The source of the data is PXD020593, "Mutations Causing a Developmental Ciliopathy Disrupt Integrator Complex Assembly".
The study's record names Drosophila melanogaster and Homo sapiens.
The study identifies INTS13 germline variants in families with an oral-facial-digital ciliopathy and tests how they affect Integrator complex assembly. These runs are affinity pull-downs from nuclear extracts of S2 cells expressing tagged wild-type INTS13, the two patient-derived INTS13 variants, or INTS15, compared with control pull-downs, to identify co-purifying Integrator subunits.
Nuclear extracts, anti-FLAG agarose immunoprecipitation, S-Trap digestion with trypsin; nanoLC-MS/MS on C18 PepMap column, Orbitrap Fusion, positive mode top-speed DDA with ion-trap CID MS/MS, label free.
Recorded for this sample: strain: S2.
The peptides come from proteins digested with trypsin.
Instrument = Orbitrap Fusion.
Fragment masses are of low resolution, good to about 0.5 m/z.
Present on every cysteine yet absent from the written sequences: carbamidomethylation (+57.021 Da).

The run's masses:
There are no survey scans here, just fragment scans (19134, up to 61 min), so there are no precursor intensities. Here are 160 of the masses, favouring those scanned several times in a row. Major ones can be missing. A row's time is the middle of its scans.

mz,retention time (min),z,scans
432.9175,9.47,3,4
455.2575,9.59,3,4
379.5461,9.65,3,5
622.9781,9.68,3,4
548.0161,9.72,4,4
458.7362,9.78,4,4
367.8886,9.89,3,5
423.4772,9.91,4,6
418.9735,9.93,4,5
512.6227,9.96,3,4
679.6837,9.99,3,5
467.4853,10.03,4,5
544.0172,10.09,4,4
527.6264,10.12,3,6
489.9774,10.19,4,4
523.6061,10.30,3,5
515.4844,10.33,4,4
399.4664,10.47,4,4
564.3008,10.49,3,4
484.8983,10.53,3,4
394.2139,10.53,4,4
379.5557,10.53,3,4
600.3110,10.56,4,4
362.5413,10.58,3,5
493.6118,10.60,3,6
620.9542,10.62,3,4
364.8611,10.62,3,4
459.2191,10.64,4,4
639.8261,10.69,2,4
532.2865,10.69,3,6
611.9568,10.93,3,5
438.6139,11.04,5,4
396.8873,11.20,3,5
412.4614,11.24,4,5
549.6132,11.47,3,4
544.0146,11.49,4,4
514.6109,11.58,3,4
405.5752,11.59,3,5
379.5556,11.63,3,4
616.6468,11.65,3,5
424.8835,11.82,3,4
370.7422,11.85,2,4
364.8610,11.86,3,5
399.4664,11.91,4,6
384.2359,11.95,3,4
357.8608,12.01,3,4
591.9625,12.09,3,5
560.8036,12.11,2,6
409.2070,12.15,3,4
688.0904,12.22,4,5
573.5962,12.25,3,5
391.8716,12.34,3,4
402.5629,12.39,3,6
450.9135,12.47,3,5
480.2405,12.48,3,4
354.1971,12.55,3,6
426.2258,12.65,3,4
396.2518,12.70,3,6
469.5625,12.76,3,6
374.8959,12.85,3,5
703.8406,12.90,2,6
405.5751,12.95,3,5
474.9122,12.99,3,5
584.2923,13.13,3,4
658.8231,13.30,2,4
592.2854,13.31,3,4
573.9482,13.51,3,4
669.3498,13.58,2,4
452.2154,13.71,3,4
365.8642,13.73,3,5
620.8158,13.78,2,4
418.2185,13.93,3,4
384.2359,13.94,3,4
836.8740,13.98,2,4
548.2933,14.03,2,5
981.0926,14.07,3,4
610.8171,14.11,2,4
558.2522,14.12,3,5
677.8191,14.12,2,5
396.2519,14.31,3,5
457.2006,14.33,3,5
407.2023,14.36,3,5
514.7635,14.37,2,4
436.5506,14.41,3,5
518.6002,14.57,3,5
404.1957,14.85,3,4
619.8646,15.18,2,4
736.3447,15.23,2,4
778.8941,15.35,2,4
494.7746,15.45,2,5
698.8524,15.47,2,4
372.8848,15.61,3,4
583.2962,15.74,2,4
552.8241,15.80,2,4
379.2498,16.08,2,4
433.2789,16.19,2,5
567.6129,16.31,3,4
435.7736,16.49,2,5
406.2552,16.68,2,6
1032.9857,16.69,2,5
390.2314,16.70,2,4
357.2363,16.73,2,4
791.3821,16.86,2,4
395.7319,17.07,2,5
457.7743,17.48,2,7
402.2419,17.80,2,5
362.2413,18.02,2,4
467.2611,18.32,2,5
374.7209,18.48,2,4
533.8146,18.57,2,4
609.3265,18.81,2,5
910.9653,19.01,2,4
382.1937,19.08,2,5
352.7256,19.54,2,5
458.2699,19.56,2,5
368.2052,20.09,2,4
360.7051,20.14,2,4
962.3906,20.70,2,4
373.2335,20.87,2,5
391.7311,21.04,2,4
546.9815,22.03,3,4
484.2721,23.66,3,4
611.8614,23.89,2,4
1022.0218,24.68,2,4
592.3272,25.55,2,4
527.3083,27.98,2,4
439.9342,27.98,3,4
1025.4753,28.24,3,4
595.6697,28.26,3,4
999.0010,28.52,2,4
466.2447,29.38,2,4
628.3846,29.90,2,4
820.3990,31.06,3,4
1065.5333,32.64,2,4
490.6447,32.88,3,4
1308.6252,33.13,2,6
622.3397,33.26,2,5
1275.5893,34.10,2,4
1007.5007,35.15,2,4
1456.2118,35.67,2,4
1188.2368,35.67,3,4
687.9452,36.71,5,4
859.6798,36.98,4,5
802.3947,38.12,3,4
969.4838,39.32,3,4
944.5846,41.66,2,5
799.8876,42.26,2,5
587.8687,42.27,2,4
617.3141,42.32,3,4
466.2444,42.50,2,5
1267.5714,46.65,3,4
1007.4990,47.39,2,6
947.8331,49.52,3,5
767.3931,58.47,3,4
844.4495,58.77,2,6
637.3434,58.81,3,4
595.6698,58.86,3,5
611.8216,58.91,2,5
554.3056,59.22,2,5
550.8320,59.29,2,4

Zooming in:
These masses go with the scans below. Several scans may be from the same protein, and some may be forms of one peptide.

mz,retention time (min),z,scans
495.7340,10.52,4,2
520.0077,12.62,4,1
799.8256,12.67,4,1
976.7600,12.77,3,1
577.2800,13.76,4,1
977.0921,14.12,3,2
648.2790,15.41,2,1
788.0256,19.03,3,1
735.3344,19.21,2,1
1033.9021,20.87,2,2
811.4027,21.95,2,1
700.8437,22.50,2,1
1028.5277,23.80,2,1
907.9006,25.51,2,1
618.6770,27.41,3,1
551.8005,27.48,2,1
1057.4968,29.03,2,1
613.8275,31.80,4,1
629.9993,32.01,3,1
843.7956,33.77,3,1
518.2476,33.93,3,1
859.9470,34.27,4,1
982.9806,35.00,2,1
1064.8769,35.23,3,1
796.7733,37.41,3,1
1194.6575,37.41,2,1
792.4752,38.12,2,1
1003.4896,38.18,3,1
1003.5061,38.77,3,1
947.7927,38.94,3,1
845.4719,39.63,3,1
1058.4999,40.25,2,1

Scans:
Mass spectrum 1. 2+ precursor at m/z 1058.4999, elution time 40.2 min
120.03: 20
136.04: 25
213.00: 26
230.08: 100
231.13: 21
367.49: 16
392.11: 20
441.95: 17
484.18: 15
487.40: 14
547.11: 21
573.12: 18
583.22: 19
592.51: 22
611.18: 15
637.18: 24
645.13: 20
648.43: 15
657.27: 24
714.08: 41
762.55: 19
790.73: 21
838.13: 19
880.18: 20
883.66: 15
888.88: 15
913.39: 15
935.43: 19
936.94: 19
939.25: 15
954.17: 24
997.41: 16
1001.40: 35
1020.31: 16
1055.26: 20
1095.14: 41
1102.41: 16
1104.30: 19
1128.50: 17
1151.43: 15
Labelled peaks: none
Likeliest peptide: no peptide assigned

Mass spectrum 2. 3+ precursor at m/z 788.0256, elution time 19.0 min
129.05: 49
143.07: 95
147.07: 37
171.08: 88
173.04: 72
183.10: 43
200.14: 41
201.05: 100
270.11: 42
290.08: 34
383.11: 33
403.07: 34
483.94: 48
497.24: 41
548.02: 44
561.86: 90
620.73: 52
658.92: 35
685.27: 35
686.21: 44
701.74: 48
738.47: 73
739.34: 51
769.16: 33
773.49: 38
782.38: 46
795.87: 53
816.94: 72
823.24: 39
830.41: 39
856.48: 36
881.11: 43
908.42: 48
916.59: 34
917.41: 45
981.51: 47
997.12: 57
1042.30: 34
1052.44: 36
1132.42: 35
Labelled peaks: 483.94 (y4); 685.27 (y6); 773.49 (y14++); 816.94 (y15++ or b8); 881.11 (y16++); 916.59 (y17++); 981.51 (y18++); 1042.30 (y9)
Likeliest peptide: AESLEAESTTATEDLENSHATR
Conf.: 90%
Close rivals: AVAQCEINCPSPLVHTDCYK (5%)

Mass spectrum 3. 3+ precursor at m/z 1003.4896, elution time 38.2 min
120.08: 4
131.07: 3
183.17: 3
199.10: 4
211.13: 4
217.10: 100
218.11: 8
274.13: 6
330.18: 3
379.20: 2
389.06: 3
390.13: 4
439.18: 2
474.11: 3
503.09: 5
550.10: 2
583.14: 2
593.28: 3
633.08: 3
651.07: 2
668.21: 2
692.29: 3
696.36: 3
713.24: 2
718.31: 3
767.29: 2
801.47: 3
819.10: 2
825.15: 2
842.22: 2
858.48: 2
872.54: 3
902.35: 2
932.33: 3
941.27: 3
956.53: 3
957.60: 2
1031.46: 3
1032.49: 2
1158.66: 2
Labelled peaks: 199.10 (y2-H2O); 217.10 (y2); 274.13 (b2); 330.18 (y3); 389.06 (b3); 503.09 (b4); 583.14 (b5-NH3); 696.36 (b6-NH3); 713.24 (b6); 767.29 (b13++); 842.22 (b7); 872.54 (b15++); 941.27 (b8); 956.53 (b17-H2O++); 1158.66 (b21++)
Likeliest peptide: LCDNPIEVNLEHVPIVSVGDDFDTLPT
Conf.: 99%
Close rivals: nothing close

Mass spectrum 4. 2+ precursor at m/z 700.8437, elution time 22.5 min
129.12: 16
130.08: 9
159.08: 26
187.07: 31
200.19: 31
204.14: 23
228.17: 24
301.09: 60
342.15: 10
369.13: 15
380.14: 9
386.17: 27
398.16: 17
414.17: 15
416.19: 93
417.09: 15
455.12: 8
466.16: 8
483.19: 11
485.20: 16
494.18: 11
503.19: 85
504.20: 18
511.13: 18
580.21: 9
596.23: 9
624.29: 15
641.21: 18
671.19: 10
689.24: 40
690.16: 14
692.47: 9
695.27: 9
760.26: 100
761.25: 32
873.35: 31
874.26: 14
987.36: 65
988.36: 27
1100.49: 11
Labelled peaks: 129.12 (y1-H2O); 159.08 (immonium W); 187.07 (b2); 204.14 (y2); 301.09 (b3); 386.17 (a4); 398.16 (y4-H2O); 414.17 (b4); 416.19 (y4); 417.09 (y4 M+1); 485.20 (y5-H2O or y9-H2O++); 494.18 (y9++); 503.19 (y5); 504.20 (y5 M+1); 511.13 (b5-NH3); 624.29 (b6-NH3); 641.21 (b6); 671.19 (y6-H2O); 689.24 (y6); 690.16 (y6 M+1); 695.27 (b7-NH3); 760.26 (y7); 761.25 (y7 M+1); 873.35 (y8); 874.26 (y8 M+1); 987.36 (y9); 988.36 (y9 M+1); 1100.49 (y10)
Likeliest peptide: GENINIAWSPDGK
Conf.: 99%
Close rivals: nothing close

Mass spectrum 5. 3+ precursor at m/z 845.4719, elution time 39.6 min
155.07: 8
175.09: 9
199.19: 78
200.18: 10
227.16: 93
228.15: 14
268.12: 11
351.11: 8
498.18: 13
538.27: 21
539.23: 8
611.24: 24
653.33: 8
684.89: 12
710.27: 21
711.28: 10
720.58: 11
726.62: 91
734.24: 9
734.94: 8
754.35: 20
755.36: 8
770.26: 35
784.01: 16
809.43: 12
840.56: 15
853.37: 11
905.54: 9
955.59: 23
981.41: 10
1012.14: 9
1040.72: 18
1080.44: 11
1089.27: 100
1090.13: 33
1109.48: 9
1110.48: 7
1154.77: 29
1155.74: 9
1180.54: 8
Labelled peaks: 175.09 (y1); 199.19 (a2); 227.16 (b2); 538.27 (y4); 539.23 (y4 M+1); 653.33 (y5); 684.89 (y12++); 726.62 (y20+++); 734.24 (y13++); 754.35 (y6); 755.36 (y6 M+1); 770.26 (y21+++); 784.01 (y14++); 840.56 (y15++); 853.37 (y7); 955.59 (y17++); 981.41 (y8); 1012.14 (y18++); 1040.72 (y19++); 1089.27 (y20++); 1109.48 (y9); 1110.48 (y9 M+1); 1154.77 (y21++); 1180.54 (y10)
Likeliest peptide: IIMPGLTELVVTSAQQVTDHLIR
Conf.: 99%
Close rivals: nothing close

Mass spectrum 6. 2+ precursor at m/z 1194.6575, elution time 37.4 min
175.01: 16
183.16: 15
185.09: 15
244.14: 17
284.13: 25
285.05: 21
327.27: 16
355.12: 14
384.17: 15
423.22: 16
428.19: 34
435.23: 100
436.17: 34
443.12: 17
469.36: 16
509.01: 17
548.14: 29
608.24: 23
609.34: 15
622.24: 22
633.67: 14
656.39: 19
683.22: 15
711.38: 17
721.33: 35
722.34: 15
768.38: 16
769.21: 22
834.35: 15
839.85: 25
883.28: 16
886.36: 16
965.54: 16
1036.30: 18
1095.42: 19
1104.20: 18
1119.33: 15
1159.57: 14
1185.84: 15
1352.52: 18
Labelled peaks: 175.01 (y1); 284.13 (b3); 327.27 (a4); 355.12 (b4); 435.23 (y3); 436.17 (y3 M+1); 548.14 (y4); 622.24 (b7-NH3); 711.38 (y5); 721.33 (b8-NH3); 722.34 (b8-NH3 M+1); 768.38 (y6); 834.35 (b9-NH3); 965.54 (b10); 1036.30 (b11); 1095.42 (y10); 1185.84 (p-H2O++); 1352.52 (y13)
Likeliest peptide: GLLALGNVINALGSGQAAGYIPYR
Conf.: 99%
Close rivals: nothing close

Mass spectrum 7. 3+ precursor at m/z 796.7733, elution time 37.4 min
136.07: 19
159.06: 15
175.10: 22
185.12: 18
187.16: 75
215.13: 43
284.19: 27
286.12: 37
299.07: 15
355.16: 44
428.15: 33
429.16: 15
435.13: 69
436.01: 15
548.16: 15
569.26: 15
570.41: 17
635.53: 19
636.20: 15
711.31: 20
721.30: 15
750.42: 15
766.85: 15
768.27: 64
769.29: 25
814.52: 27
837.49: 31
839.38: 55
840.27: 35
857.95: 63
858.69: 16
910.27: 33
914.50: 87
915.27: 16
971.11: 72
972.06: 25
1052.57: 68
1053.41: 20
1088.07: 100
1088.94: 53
The same neutral mass as scan 6, in a different charge state and at about the same time. Recurring here: scan 6's b3, b4, y1, y3, y4, y5 and y6.
Labelled peaks: 136.07 (immonium Y); 175.10 (y1); 284.19 (b3); 355.16 (b4); 435.13 (y3); 436.01 (y3 M+1); 548.16 (y4); 711.31 (y5); 721.30 (b8-NH3); 750.42 (y6-H2O); 766.85 (b17-H2O++ or b17-NH3++); 768.27 (y6); 839.38 (y7); 840.27 (y7 M+1); 910.27 (y8)
Likeliest peptide: GLLALGNVINALGSGQAAGYIPYR
Conf.: 90%
Close rivals: nothing close

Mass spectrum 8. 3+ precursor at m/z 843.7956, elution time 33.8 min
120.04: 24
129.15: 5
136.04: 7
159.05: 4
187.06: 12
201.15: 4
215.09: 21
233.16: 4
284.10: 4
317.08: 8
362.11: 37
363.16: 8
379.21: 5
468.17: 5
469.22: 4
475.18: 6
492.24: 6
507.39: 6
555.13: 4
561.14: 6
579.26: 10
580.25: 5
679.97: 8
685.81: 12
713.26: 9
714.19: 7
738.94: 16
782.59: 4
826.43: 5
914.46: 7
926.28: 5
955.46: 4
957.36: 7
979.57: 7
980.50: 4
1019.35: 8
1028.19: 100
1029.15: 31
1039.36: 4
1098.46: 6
Labelled peaks: 120.04 (immonium F); 187.06 (a2); 215.09 (b2); 284.10 (y2); 362.11 (b3); 363.16 (b3 M+1); 468.17 (y4); 475.18 (b4); 555.13 (y5); 679.97 (y21-H2O+++ or y21-NH3+++); 685.81 (y21+++); 713.26 (y7); 738.94 (y15++); 782.59 (y16++); 826.43 (y8); 1019.35 (y21-H2O++ or y21-NH3++); 1028.19 (y21++); 1098.46 (y11)
Likeliest peptide: DVFLPPLALSPPAIGSQIGTSPSHK
Conf.: 99%
Close rivals: nothing close

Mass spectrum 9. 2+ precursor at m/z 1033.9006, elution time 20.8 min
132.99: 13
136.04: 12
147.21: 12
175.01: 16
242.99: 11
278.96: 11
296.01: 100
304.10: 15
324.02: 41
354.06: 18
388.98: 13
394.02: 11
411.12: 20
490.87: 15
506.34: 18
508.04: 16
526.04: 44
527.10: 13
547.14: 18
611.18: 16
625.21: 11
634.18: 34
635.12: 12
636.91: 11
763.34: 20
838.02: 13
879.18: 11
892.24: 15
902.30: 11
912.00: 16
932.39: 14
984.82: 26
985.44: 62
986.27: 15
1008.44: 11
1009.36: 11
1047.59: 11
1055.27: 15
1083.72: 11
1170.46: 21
Labelled peaks: 132.99 (a1); 136.04 (immonium Y); 296.01 (a2); 324.02 (b2); 394.02 (b3-NH3); 411.12 (b3); 508.04 (b4-H2O); 526.04 (b4); 527.10 (b4 M+1); 547.14 (y5); 611.18 (a5); 634.18 (y6); 635.12 (y6 M+1); 763.34 (y7); 879.18 (b7-H2O); 892.24 (y8); 1055.27 (y9); 1170.46 (y10)
Likeliest peptide: CYSDIEEDYEESGEDVK
Conf.: 99%
Close rivals: nothing close

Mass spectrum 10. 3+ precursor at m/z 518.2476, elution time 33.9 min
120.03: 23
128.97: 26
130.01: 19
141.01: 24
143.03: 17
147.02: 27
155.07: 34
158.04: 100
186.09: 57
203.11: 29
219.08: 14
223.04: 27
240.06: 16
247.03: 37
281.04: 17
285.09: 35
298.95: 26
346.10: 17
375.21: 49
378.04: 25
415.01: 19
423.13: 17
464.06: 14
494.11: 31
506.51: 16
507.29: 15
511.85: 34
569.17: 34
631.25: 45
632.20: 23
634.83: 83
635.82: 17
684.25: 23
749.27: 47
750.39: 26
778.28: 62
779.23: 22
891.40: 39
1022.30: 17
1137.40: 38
Labelled peaks: 120.03 (immonium F); 128.97 (y1-H2O); 143.03 (b3++); 147.02 (y1); 158.04 (a2); 186.09 (b2); 285.09 (b3); 423.13 (y3); 494.11 (y4); 511.85 (y8++); 569.17 (y9++); 631.25 (y5); 632.20 (y5 M+1); 634.83 (y10++); 684.25 (y11++); 778.28 (y6); 779.23 (y6 M+1); 891.40 (y7); 1022.30 (y8); 1137.40 (y9)
Likeliest peptide: NAVMDMLFHAFEK
Conf.: 99%
Close rivals: nothing close

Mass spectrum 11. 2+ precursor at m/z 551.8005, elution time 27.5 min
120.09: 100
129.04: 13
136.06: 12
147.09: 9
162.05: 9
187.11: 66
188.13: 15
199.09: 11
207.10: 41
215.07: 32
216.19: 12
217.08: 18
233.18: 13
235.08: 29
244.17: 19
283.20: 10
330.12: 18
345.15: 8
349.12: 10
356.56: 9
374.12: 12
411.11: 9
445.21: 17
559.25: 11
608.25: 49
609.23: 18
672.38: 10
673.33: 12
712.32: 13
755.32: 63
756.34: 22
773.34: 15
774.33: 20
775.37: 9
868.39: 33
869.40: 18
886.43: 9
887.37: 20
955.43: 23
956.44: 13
Labelled peaks: 129.04 (y1-H2O); 136.06 (immonium Y); 147.09 (y1); 207.10 (a2); 217.08 (b2-H2O); 235.08 (b2); 330.12 (b3-H2O); 374.12 (y3); 445.21 (y4); 608.25 (y5); 609.23 (y5 M+1); 755.32 (y6); 756.34 (y6 M+1); 868.39 (y7); 869.40 (y7 M+1); 955.43 (y8)
Likeliest peptide: FSLFYANLK
Conf.: 99%
Close rivals: nothing close

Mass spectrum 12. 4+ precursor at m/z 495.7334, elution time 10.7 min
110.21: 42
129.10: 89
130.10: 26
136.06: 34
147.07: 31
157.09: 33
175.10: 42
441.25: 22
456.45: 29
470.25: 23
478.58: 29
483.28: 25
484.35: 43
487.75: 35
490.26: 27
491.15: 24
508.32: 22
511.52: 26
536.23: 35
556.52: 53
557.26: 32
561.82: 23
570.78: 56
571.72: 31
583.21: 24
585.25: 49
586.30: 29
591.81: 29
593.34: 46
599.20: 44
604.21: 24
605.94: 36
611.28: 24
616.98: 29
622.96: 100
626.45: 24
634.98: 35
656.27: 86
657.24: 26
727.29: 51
Labelled peaks: none
Likeliest peptide: no confident match

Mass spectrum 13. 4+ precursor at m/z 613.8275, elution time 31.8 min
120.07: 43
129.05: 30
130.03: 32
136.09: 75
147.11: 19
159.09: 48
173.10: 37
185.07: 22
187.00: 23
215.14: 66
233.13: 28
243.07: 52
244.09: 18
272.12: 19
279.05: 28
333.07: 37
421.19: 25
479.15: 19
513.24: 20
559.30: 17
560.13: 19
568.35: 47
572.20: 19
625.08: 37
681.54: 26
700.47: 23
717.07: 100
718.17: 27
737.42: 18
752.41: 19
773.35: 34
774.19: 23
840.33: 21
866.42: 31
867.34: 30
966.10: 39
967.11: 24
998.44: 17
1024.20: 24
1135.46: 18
Labelled peaks: 129.05 (y1-H2O); 136.09 (immonium Y); 147.11 (y1); 159.09 (immonium W); 215.14 (a2); 243.07 (b2); 333.07 (y3); 559.30 (y5); 568.35 (y10++); 625.08 (y11++); 681.54 (y12++); 717.07 (y13++); 737.42 (y19+++); 773.35 (y14++); 866.42 (y15++); 998.44 (y9); 1024.20 (y18++); 1135.46 (y10)
Likeliest peptide: LEYDAEWLAILHSTNHLISVK
Conf.: 99%
Close rivals: nothing close

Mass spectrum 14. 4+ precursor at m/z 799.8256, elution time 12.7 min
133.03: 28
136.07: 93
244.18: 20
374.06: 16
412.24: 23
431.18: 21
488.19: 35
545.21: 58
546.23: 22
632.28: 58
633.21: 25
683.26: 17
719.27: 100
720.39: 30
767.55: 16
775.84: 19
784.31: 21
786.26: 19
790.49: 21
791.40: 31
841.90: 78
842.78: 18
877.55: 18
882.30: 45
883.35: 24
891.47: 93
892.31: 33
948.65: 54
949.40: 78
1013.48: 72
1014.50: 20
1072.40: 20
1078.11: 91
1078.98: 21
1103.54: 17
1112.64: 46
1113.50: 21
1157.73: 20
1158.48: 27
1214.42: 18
Labelled peaks: 136.07 (immonium Y); 374.06 (y4); 431.18 (y5); 488.19 (y6); 545.21 (y7); 546.23 (y7 M+1); 632.28 (y8); 633.21 (y8 M+1); 719.27 (y9); 720.39 (y9 M+1); 784.31 (b14++); 841.90 (b15++); 882.30 (y10); 883.35 (y10 M+1); 891.47 (b16++); 948.65 (b17++); 1013.48 (b18++); 1078.11 (b19++); 1157.73 (b20++); 1214.42 (b11)
Likeliest peptide: RYYGSGGEQSEHSEDVDEECYSSGGGGAAR
Conf.: 99%
Close rivals: nothing close

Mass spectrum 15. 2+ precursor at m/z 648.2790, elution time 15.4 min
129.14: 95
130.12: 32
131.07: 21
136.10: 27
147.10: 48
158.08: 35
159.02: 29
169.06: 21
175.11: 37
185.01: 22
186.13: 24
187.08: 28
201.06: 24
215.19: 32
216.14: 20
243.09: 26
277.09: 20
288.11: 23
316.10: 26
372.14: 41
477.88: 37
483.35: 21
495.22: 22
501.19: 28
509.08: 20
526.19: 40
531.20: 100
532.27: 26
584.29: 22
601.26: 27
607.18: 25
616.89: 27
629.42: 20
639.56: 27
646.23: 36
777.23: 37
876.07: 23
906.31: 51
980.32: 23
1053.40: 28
Labelled peaks: 147.10 (y1); 201.06 (y2-NH3); 215.19 (a2); 243.09 (b2); 288.11 (y3-NH3); 372.14 (b3-H2O); 501.19 (b4-H2O); 531.20 (y5); 532.27 (y5 M+1); 646.23 (y6); 777.23 (y7); 906.31 (y8); 1053.40 (y9)
Likeliest peptide: ELM(+15.99)EMDPESAK
Conf.: 99%
Close rivals: nothing close

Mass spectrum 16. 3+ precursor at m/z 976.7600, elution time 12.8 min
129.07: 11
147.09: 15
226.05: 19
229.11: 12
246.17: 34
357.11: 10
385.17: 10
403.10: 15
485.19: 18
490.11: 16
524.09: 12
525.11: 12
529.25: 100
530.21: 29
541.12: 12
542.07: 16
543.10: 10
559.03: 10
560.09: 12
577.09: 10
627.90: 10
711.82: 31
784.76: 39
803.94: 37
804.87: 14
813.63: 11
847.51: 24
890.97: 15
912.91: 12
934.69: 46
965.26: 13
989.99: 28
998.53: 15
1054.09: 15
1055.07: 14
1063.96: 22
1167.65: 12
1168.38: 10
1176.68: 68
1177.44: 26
Labelled peaks: 129.07 (y1-H2O); 147.09 (y1); 229.11 (y2-NH3); 246.17 (y2); 385.17 (b4-H2O); 403.10 (b4); 490.11 (b5); 529.25 (y5); 530.21 (y5 M+1); 560.09 (b6-NH3); 577.09 (b6); 627.90 (y12++); 711.82 (y14++); 784.76 (y23+++); 803.94 (y16++); 813.63 (y24+++); 847.51 (y17++); 890.97 (y18++); 934.69 (y19++); 998.53 (y20++); 1063.96 (y21++); 1167.65 (y11 or y23-H2O++); 1176.68 (y23++)
Likeliest peptide: SSNNSSPQMQSSSPSPASSNHANDPADVK
Conf.: 99%
Close rivals: nothing close

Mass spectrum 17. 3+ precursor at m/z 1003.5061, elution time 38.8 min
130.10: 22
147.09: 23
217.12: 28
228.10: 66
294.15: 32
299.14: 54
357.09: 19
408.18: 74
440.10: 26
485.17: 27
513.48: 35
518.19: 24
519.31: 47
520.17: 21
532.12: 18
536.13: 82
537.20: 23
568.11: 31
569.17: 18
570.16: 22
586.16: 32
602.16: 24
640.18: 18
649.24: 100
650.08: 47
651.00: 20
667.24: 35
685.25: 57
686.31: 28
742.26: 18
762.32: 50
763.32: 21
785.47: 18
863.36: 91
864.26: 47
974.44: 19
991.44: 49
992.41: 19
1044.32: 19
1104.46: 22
Labelled peaks: 147.09 (y1); 228.10 (b2); 294.15 (y2); 299.14 (b3); 408.18 (y3); 485.17 (b5); 518.19 (y4-H2O); 536.13 (y4); 537.20 (y4 M+1); 586.16 (b6); 649.24 (y5); 650.08 (y5 M+1); 667.24 (b7-H2O); 685.25 (b7); 686.31 (b7 M+1); 742.26 (b8); 762.32 (y6); 763.32 (y6 M+1); 785.47 (b17-H2O++); 863.36 (y7); 864.26 (y7 M+1); 991.44 (y8); 992.41 (y8 M+1); 1044.32 (b12); 1104.46 (y9)
Likeliest peptide: VQAADTVGGSTGLESLTDSDLQTLLQNFK
Conf.: 99%
Close rivals: nothing close

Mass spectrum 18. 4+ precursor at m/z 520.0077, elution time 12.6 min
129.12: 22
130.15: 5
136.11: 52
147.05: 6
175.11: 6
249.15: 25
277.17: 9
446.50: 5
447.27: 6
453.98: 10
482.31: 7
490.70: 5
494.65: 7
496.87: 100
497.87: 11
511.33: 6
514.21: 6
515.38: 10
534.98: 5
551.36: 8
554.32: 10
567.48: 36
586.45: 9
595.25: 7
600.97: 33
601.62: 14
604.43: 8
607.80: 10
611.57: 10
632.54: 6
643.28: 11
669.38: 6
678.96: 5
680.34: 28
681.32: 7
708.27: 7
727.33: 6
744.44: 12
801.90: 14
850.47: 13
Labelled peaks: 136.11 (immonium Y); 175.11 (y1); 249.15 (a2); 277.17 (b2); 447.27 (a4); 453.98 (y10+++); 496.87 (y11+++ or y7++); 554.32 (y8++); 567.48 (y13+++); 595.25 (y4); 600.97 (y14+++); 611.57 (y9++); 680.34 (y10++); 744.44 (y11++); 801.90 (y12++); 850.47 (y13++)
Likeliest peptide: YLTPDKHDDIRQEQYR
Conf.: 99%
Close rivals: nothing close

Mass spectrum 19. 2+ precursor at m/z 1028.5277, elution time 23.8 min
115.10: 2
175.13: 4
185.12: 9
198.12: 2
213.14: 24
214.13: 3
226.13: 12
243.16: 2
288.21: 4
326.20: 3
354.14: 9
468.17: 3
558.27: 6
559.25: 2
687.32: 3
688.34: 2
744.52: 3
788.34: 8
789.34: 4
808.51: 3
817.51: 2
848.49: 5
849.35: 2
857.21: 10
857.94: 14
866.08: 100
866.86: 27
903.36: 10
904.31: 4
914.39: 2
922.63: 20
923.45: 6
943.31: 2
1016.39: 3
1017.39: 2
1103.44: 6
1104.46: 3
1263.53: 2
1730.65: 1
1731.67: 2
Labelled peaks: 175.13 (y1); 185.12 (a2); 213.14 (b2); 288.21 (y2); 326.20 (b3); 558.27 (y5); 559.25 (y5 M+1); 687.32 (y6); 744.52 (y13-H2O++); 788.34 (y7); 789.34 (y7 M+1); 808.51 (y14-H2O++); 857.21 (y15-H2O++ or y15-NH3++); 866.08 (y15++); 903.36 (y8); 904.31 (y8 M+1); 922.63 (y16++); 1016.39 (y9); 1017.39 (y9 M+1); 1103.44 (y10); 1104.46 (y10 M+1); 1263.53 (y11)
Likeliest peptide: IVIPQQNCSIDTEGNVLR
Conf.: 99%
Close rivals: nothing close

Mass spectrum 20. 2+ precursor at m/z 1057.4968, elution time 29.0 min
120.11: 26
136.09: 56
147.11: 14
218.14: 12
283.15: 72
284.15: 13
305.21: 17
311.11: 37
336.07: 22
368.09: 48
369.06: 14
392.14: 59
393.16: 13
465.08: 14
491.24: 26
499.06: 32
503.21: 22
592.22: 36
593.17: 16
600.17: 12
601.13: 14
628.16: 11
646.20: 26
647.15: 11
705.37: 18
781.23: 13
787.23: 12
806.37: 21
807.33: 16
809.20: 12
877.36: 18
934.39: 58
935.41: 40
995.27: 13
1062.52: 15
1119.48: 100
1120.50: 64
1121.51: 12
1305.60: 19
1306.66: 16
Labelled peaks: 147.11 (y1); 336.07 (b3); 934.39 (b9); 935.41 (b9 M+1); 995.27 (y9); 1062.52 (b10); 1119.48 (b11); 1120.50 (b11 M+1)
Likeliest peptide: (-17.03)-QHSSAQLQAQGSSSSTDQRK
Conf.: 90%
Close rivals: nothing close

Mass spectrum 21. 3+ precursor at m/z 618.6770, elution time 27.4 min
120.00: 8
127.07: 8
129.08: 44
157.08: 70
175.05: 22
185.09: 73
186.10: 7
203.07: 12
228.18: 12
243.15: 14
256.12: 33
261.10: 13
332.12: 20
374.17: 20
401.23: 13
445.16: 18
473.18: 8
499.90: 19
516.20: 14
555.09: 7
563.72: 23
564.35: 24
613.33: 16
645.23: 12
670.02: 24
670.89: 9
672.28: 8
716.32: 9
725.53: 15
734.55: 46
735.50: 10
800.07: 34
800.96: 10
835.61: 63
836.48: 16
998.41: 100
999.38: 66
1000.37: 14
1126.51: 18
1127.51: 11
Labelled peaks: 157.08 (a2 or y1-H2O); 175.05 (y1); 185.09 (b2); 228.18 (a3); 256.12 (b3); 401.23 (y3); 499.90 (y9++); 516.20 (y4 or b5); 563.72 (y10++); 613.33 (y11++); 645.23 (y5); 670.02 (y12++ or b13++); 716.32 (y6); 725.53 (y13-H2O++); 734.55 (y13++); 800.07 (y14++); 835.61 (y15++); 998.41 (y9); 999.38 (y9 M+1); 1126.51 (y10); 1127.51 (y10 M+1)
Likeliest peptide: ALAMELVKPNAAEDLLR
Conf.: 99%
Close rivals: nothing close

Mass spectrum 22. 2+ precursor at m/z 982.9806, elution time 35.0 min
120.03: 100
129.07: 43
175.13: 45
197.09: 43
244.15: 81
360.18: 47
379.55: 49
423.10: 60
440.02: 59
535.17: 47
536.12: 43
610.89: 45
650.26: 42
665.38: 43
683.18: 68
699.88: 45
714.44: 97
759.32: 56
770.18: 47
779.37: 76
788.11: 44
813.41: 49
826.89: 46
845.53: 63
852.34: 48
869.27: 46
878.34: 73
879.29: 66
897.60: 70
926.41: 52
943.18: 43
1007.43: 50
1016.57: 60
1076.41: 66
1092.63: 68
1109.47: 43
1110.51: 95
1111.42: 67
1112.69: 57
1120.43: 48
Labelled peaks: 120.03 (immonium F); 175.13 (y1); 423.10 (b4); 665.38 (b6-H2O); 683.18 (b6); 926.41 (y7); 1110.51 (y9); 1111.42 (y9 M+1)
Likeliest peptide: AVHDIFTAIAEMQSEFR
Conf.: 99%
Close rivals: nothing close

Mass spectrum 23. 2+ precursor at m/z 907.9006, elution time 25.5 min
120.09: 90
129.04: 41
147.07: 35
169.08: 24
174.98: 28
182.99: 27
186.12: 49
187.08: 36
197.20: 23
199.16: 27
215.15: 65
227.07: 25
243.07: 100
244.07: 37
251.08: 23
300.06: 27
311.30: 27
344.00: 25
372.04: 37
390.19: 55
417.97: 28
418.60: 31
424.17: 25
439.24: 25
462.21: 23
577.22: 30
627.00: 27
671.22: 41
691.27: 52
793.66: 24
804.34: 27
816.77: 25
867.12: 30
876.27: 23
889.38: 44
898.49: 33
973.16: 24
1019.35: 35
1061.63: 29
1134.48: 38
Labelled peaks: 120.09 (immonium F); 129.04 (y1-H2O); 147.07 (y1); 215.15 (a2); 243.07 (b2); 390.19 (b3); 462.21 (y4); 577.22 (y5); 691.27 (y6); 804.34 (y7); 1019.35 (y9); 1134.48 (y10)
Likeliest peptide: ELFMCDNTLNDSDIK
Conf.: 99%
Close rivals: nothing close

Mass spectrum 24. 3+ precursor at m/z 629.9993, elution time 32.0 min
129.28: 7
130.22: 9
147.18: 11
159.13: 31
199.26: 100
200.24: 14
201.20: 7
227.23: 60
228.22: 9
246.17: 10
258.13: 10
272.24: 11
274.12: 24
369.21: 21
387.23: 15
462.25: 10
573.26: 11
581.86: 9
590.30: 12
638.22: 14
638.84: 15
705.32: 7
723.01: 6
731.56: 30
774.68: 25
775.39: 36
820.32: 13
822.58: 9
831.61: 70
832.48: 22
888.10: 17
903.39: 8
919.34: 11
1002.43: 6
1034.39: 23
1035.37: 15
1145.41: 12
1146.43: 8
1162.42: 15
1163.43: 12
Labelled peaks: 147.18 (y1); 159.13 (immonium W); 199.26 (a2); 227.23 (b2); 258.13 (y2-H2O); 462.25 (y3); 581.86 (y9++); 590.30 (y4); 638.22 (y10++); 705.32 (y5); 723.01 (y11-NH3++); 731.56 (y11++); 774.68 (y12++); 820.32 (y6); 822.58 (y13-H2O++); 831.61 (y13++); 888.10 (y14++); 919.34 (y7); 1034.39 (y8); 1035.37 (y8 M+1); 1145.41 (y9-NH3); 1146.43 (y9-NH3 M+1); 1162.42 (y9); 1163.43 (y9 M+1)
Likeliest peptide: LLLSWLQDVDDKWEK
Conf.: 99%
Close rivals: nothing close

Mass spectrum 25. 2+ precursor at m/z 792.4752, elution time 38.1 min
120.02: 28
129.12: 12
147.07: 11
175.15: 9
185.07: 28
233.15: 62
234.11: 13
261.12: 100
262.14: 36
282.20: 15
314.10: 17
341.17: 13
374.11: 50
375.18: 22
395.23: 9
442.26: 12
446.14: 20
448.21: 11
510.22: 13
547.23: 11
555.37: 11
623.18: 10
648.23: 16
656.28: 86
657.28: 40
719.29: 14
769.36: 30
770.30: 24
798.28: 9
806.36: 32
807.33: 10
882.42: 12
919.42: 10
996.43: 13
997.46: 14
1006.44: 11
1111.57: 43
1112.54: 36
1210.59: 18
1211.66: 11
Labelled peaks: 120.02 (immonium F); 147.07 (y1); 233.15 (a2); 261.12 (b2); 374.11 (b3); 446.14 (y4); 547.23 (y10-H2O++); 656.28 (y6); 657.28 (y6 M+1); 769.36 (y7); 798.28 (b7-NH3); 882.42 (y8); 996.43 (y9); 997.46 (a9); 1111.57 (y10); 1112.54 (y10 M+1); 1210.59 (y11); 1211.66 (y11 M+1)
Likeliest peptide: IFLVDNLLPIAIDK
Conf.: 99%
Close rivals: nothing close

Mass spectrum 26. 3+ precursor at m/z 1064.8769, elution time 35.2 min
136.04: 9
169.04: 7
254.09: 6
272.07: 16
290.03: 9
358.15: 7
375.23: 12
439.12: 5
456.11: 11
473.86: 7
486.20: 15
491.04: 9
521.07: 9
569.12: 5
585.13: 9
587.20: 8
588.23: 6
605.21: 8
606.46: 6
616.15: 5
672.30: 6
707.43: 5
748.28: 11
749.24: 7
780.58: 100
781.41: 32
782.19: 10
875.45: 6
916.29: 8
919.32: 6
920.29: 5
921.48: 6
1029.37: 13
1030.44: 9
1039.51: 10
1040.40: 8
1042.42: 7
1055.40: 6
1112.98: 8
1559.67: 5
Labelled peaks: 136.04 (immonium Y); 272.07 (b3-H2O); 290.03 (b3); 375.23 (a4); 486.20 (y4); 585.13 (y5); 587.20 (b6-H2O); 605.21 (b6); 780.58 (y13++); 919.32 (a10); 921.48 (y16++); 1039.51 (y9); 1040.40 (y9 M+1); 1042.42 (b11-H2O); 1559.67 (y13)
Likeliest peptide: MSAITTPGTSIEYPAIPPYYPIMLVHMAK
Conf.: 90%
Close rivals: nothing close

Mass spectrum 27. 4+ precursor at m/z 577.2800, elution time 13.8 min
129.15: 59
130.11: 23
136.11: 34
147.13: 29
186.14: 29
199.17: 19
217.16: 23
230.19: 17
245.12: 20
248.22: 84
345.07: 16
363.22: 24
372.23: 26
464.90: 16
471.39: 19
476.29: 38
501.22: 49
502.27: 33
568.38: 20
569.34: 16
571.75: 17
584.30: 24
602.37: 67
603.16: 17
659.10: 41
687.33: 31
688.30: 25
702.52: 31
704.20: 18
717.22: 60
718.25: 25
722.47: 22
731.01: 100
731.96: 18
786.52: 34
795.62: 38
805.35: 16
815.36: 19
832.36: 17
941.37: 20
Labelled peaks: 129.15 (y1-H2O); 147.13 (y1); 186.14 (b2); 230.19 (y2-H2O); 248.22 (y2); 363.22 (y3); 372.23 (b4); 476.29 (y4); 501.22 (b5); 584.30 (b6-H2O); 602.37 (y10++ or b6); 659.10 (y11++); 687.33 (b19+++ or y6-NH3); 702.52 (y12++); 717.22 (b7); 718.25 (b7 M+1); 731.01 (y13++); 795.62 (y14++); 815.36 (y7-NH3); 832.36 (y7)
Likeliest peptide: KGDAETDEGSLNEKQEVLDTK
Conf.: 99%
Close rivals: nothing close

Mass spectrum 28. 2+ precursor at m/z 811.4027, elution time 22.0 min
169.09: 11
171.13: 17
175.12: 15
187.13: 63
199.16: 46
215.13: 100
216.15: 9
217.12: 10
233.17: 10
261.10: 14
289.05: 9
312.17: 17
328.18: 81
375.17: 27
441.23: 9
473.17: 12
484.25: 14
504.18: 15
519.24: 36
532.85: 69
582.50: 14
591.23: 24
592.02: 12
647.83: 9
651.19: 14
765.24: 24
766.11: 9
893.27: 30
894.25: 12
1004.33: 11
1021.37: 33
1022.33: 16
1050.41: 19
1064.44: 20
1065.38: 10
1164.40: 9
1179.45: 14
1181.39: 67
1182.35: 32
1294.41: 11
Labelled peaks: 175.12 (y1); 187.13 (a2); 215.13 (b2); 328.18 (b3); 375.17 (y3); 441.23 (b4); 504.18 (y4); 591.23 (y9++); 647.83 (y10++); 651.19 (y5); 765.24 (y6); 766.11 (y6 M+1); 893.27 (y7); 894.25 (y7 M+1); 1004.33 (y8-NH3); 1021.37 (y8); 1022.33 (y8 M+1); 1164.40 (y9-NH3); 1181.39 (y9); 1182.35 (y9 M+1); 1294.41 (y10)
Likeliest peptide: TILICQQNFEAER
Conf.: 99%
Close rivals: nothing close

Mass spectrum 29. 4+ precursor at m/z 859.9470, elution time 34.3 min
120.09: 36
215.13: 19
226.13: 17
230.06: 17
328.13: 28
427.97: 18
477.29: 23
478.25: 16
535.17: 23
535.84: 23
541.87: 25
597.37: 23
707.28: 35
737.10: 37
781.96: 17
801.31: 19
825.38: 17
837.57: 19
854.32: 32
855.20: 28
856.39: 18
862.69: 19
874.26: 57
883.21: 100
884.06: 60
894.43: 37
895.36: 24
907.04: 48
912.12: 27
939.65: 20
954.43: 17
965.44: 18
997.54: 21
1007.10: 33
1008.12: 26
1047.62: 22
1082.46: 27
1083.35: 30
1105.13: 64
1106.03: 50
Labelled peaks: 120.09 (immonium F); 226.13 (y2-H2O); 427.97 (b8++); 477.29 (b9++); 541.87 (b10++); 597.37 (y5); 707.28 (b7); 825.38 (y16-H2O++); 854.32 (b8); 883.21 (y17++); 894.43 (y8); 895.36 (y8 M+1); 939.65 (y18++); 965.44 (y9); 1082.46 (b10)
Likeliest peptide: HAGVLTQFVEMMTNLPLNTTTATAPAEPQKPK
Conf.: 90%
Close rivals: nothing close

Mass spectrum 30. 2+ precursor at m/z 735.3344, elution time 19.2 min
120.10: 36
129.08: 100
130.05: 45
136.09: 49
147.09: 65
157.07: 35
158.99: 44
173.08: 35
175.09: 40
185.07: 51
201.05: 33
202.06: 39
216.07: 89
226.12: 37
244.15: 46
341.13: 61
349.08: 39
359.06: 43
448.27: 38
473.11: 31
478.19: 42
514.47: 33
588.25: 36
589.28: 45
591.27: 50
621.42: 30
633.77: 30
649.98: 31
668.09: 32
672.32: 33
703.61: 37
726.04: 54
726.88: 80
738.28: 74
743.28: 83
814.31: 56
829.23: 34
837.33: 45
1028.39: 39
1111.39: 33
Labelled peaks: 120.10 (immonium F); 129.08 (y1-H2O); 147.09 (y1); 216.07 (a2); 244.15 (b2); 349.08 (y3); 359.06 (b3); 473.11 (b4); 478.19 (y4); 591.27 (y5); 726.04 (p-H2O++); 738.28 (y6); 837.33 (y7); 1111.39 (y9)
Likeliest peptide: NEDNCVFLETTK
Conf.: 99%
Close rivals: nothing close

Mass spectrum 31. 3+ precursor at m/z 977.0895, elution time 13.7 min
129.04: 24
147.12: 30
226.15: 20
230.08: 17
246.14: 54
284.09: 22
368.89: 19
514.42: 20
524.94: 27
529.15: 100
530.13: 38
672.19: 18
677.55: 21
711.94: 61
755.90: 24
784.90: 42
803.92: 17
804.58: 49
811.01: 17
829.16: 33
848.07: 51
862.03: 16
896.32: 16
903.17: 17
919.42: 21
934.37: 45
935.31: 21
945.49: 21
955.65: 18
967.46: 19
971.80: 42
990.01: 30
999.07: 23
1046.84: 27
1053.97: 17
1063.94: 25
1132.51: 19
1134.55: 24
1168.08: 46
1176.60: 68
Labelled peaks: 129.04 (y1-H2O); 147.12 (y1); 246.14 (y2); 529.15 (y5); 530.13 (y5 M+1); 711.94 (y14++); 784.90 (y23+++); 803.92 (y16++); 919.42 (y27+++); 934.37 (b9 or y19++); 1063.94 (y21++); 1134.55 (b23-H2O++); 1176.60 (y23++)
Likeliest peptide: SSN(+0.98)NSSPQMQSSSPSPASSNHANDPADVK
Conf.: 25%
Close rivals: SSNN(+0.98)SSPQMQSSSPSPASSNHANDPADVK (20%); SSNNSSPQMQSSSPSPASSNHAN(+0.98)DPADVK (15%); SSNNSSPQMQSSSPSPASSN(+0.98)HANDPADVK (10%); something else (30%)

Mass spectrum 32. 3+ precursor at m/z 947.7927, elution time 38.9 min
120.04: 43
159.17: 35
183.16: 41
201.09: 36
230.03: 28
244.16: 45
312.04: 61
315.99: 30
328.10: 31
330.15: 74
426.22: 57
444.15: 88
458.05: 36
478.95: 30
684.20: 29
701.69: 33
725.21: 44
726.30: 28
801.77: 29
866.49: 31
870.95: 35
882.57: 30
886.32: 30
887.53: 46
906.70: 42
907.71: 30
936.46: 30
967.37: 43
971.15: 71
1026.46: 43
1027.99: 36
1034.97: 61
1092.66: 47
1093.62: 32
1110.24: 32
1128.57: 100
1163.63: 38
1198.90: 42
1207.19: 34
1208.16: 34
Labelled peaks: 159.17 (immonium W); 201.09 (b2); 312.04 (b3-H2O); 330.15 (b3); 725.21 (y5); 870.95 (y14++); 906.70 (y15++); 967.37 (y7); 971.15 (y16++); 1034.97 (y17++); 1163.63 (y19++); 1207.19 (y20++)
Likeliest peptide: LSEVSAWQEAIENSMAQLEHQWVR
Conf.: 90%
Close rivals: nothing close

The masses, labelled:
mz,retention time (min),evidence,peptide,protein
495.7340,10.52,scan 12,unassigned,-
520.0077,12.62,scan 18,YLTPDKHDDIRQEQYR,qkr58E-2
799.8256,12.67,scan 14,RYYGSGGEQSEHSEDVDEECYSSGGGGAAR,nocte
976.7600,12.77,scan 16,SSNNSSPQMQSSSPSPASSNHANDPADVK,Ankrd11
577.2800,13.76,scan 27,KGDAETDEGSLNEKQEVLDTK,Ankrd11
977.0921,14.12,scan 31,SSN(+0.98)NSSPQMQSSSPSPASSNHANDPADVK (only a guess),"Ankrd11, if the peptide is right"
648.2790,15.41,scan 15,ELM(+15.99)EMDPESAK,qkr58E-3
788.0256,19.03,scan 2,AESLEAESTTATEDLENSHATR,exo84-RA
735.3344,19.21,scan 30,NEDNCVFLETTK,CG7065
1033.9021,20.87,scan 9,CYSDIEEDYEESGEDVK,Ankrd11
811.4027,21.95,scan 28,TILICQQNFEAER,fs(1)Yb
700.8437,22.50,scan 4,GENINIAWSPDGK,tex
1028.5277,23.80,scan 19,IVIPQQNCSIDTEGNVLR,Ankrd11
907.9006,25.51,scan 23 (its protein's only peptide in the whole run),ELFMCDNTLNDSDIK,LD12396p (Q95RT3) (rests on one peptide)
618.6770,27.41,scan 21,ALAMELVKPNAAEDLLR,CG7065
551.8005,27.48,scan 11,FSLFYANLK,fs(1)Yb
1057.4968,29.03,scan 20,(-17.03)-QHSSAQLQAQGSSSSTDQRK,nocte
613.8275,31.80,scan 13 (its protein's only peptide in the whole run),LEYDAEWLAILHSTNHLISVK,ldbr (rests on one peptide)
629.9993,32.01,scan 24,LLLSWLQDVDDKWEK,Ankrd11
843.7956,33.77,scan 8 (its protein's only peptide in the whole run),DVFLPPLALSPPAIGSQIGTSPSHK,Splicing factor 45 (Q6NL39) (rests on one peptide)
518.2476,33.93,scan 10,NAVMDMLFHAFEK,TfIIFbeta
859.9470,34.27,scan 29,HAGVLTQFVEMMTNLPLNTTTATAPAEPQKPK,ref(2)P
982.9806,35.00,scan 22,AVHDIFTAIAEMQSEFR,Klp3A
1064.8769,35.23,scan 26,MSAITTPGTSIEYPAIPPYYPIMLVHMAK,Mps1
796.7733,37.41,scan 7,GLLALGNVINALGSGQAAGYIPYR,Klp3A
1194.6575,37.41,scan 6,GLLALGNVINALGSGQAAGYIPYR,Klp3A
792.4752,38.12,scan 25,IFLVDNLLPIAIDK,exo84-RA
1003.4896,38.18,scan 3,LCDNPIEVNLEHVPIVSVGDDFDTLPT,Ankrd11
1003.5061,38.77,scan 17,VQAADTVGGSTGLESLTDSDLQTLLQNFK,CG7065
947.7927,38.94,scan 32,LSEVSAWQEAIENSMAQLEHQWVR,BCAS2
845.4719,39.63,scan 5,IIMPGLTELVVTSAQQVTDHLIR,Klp3A
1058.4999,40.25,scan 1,unassigned,-

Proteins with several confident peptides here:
- Scans 2 and 25: 2 peptides of Exocyst complex component 8 (exo84-RA, H1UUJ5). These scans cover residues 101-122 and 621-634 of its 673 residues.
- Scans 3, 9, 16, 19, 24 and 27: 6 peptides of LD07457p (Ankrd11, Q8T0E7). These scans cover residues 58-78, 106-122, 210-227, 307-335, 567-581 and 614-640 of its 640 residues. Scan 31 may belong here too.
- Scans 5, 6, 7 and 22: 3 peptides of EG:BACR25B3.9 protein (Klp3A, Q9XZ29). These scans cover residues 116-132, 170-192 and 265-288 of its 1212 residues.
- Scans 11 and 28: 2 peptides of RNA helicase (fs(1)Yb, A0A075BHV8). These scans cover residues 50-62 and 723-731 of its 1046 residues.
- Scans 14 and 20: 2 peptides of LP18708p (nocte, Q9W2U7). These scans cover residues 597-616 and 1128-1157 of its 2309 residues.
- Scans 17, 21 and 30: 3 peptides of Uncharacterized protein CG7065 (CG7065, Q7YZA2). These scans cover residues 627-655 and 821-849 of its 1231 residues.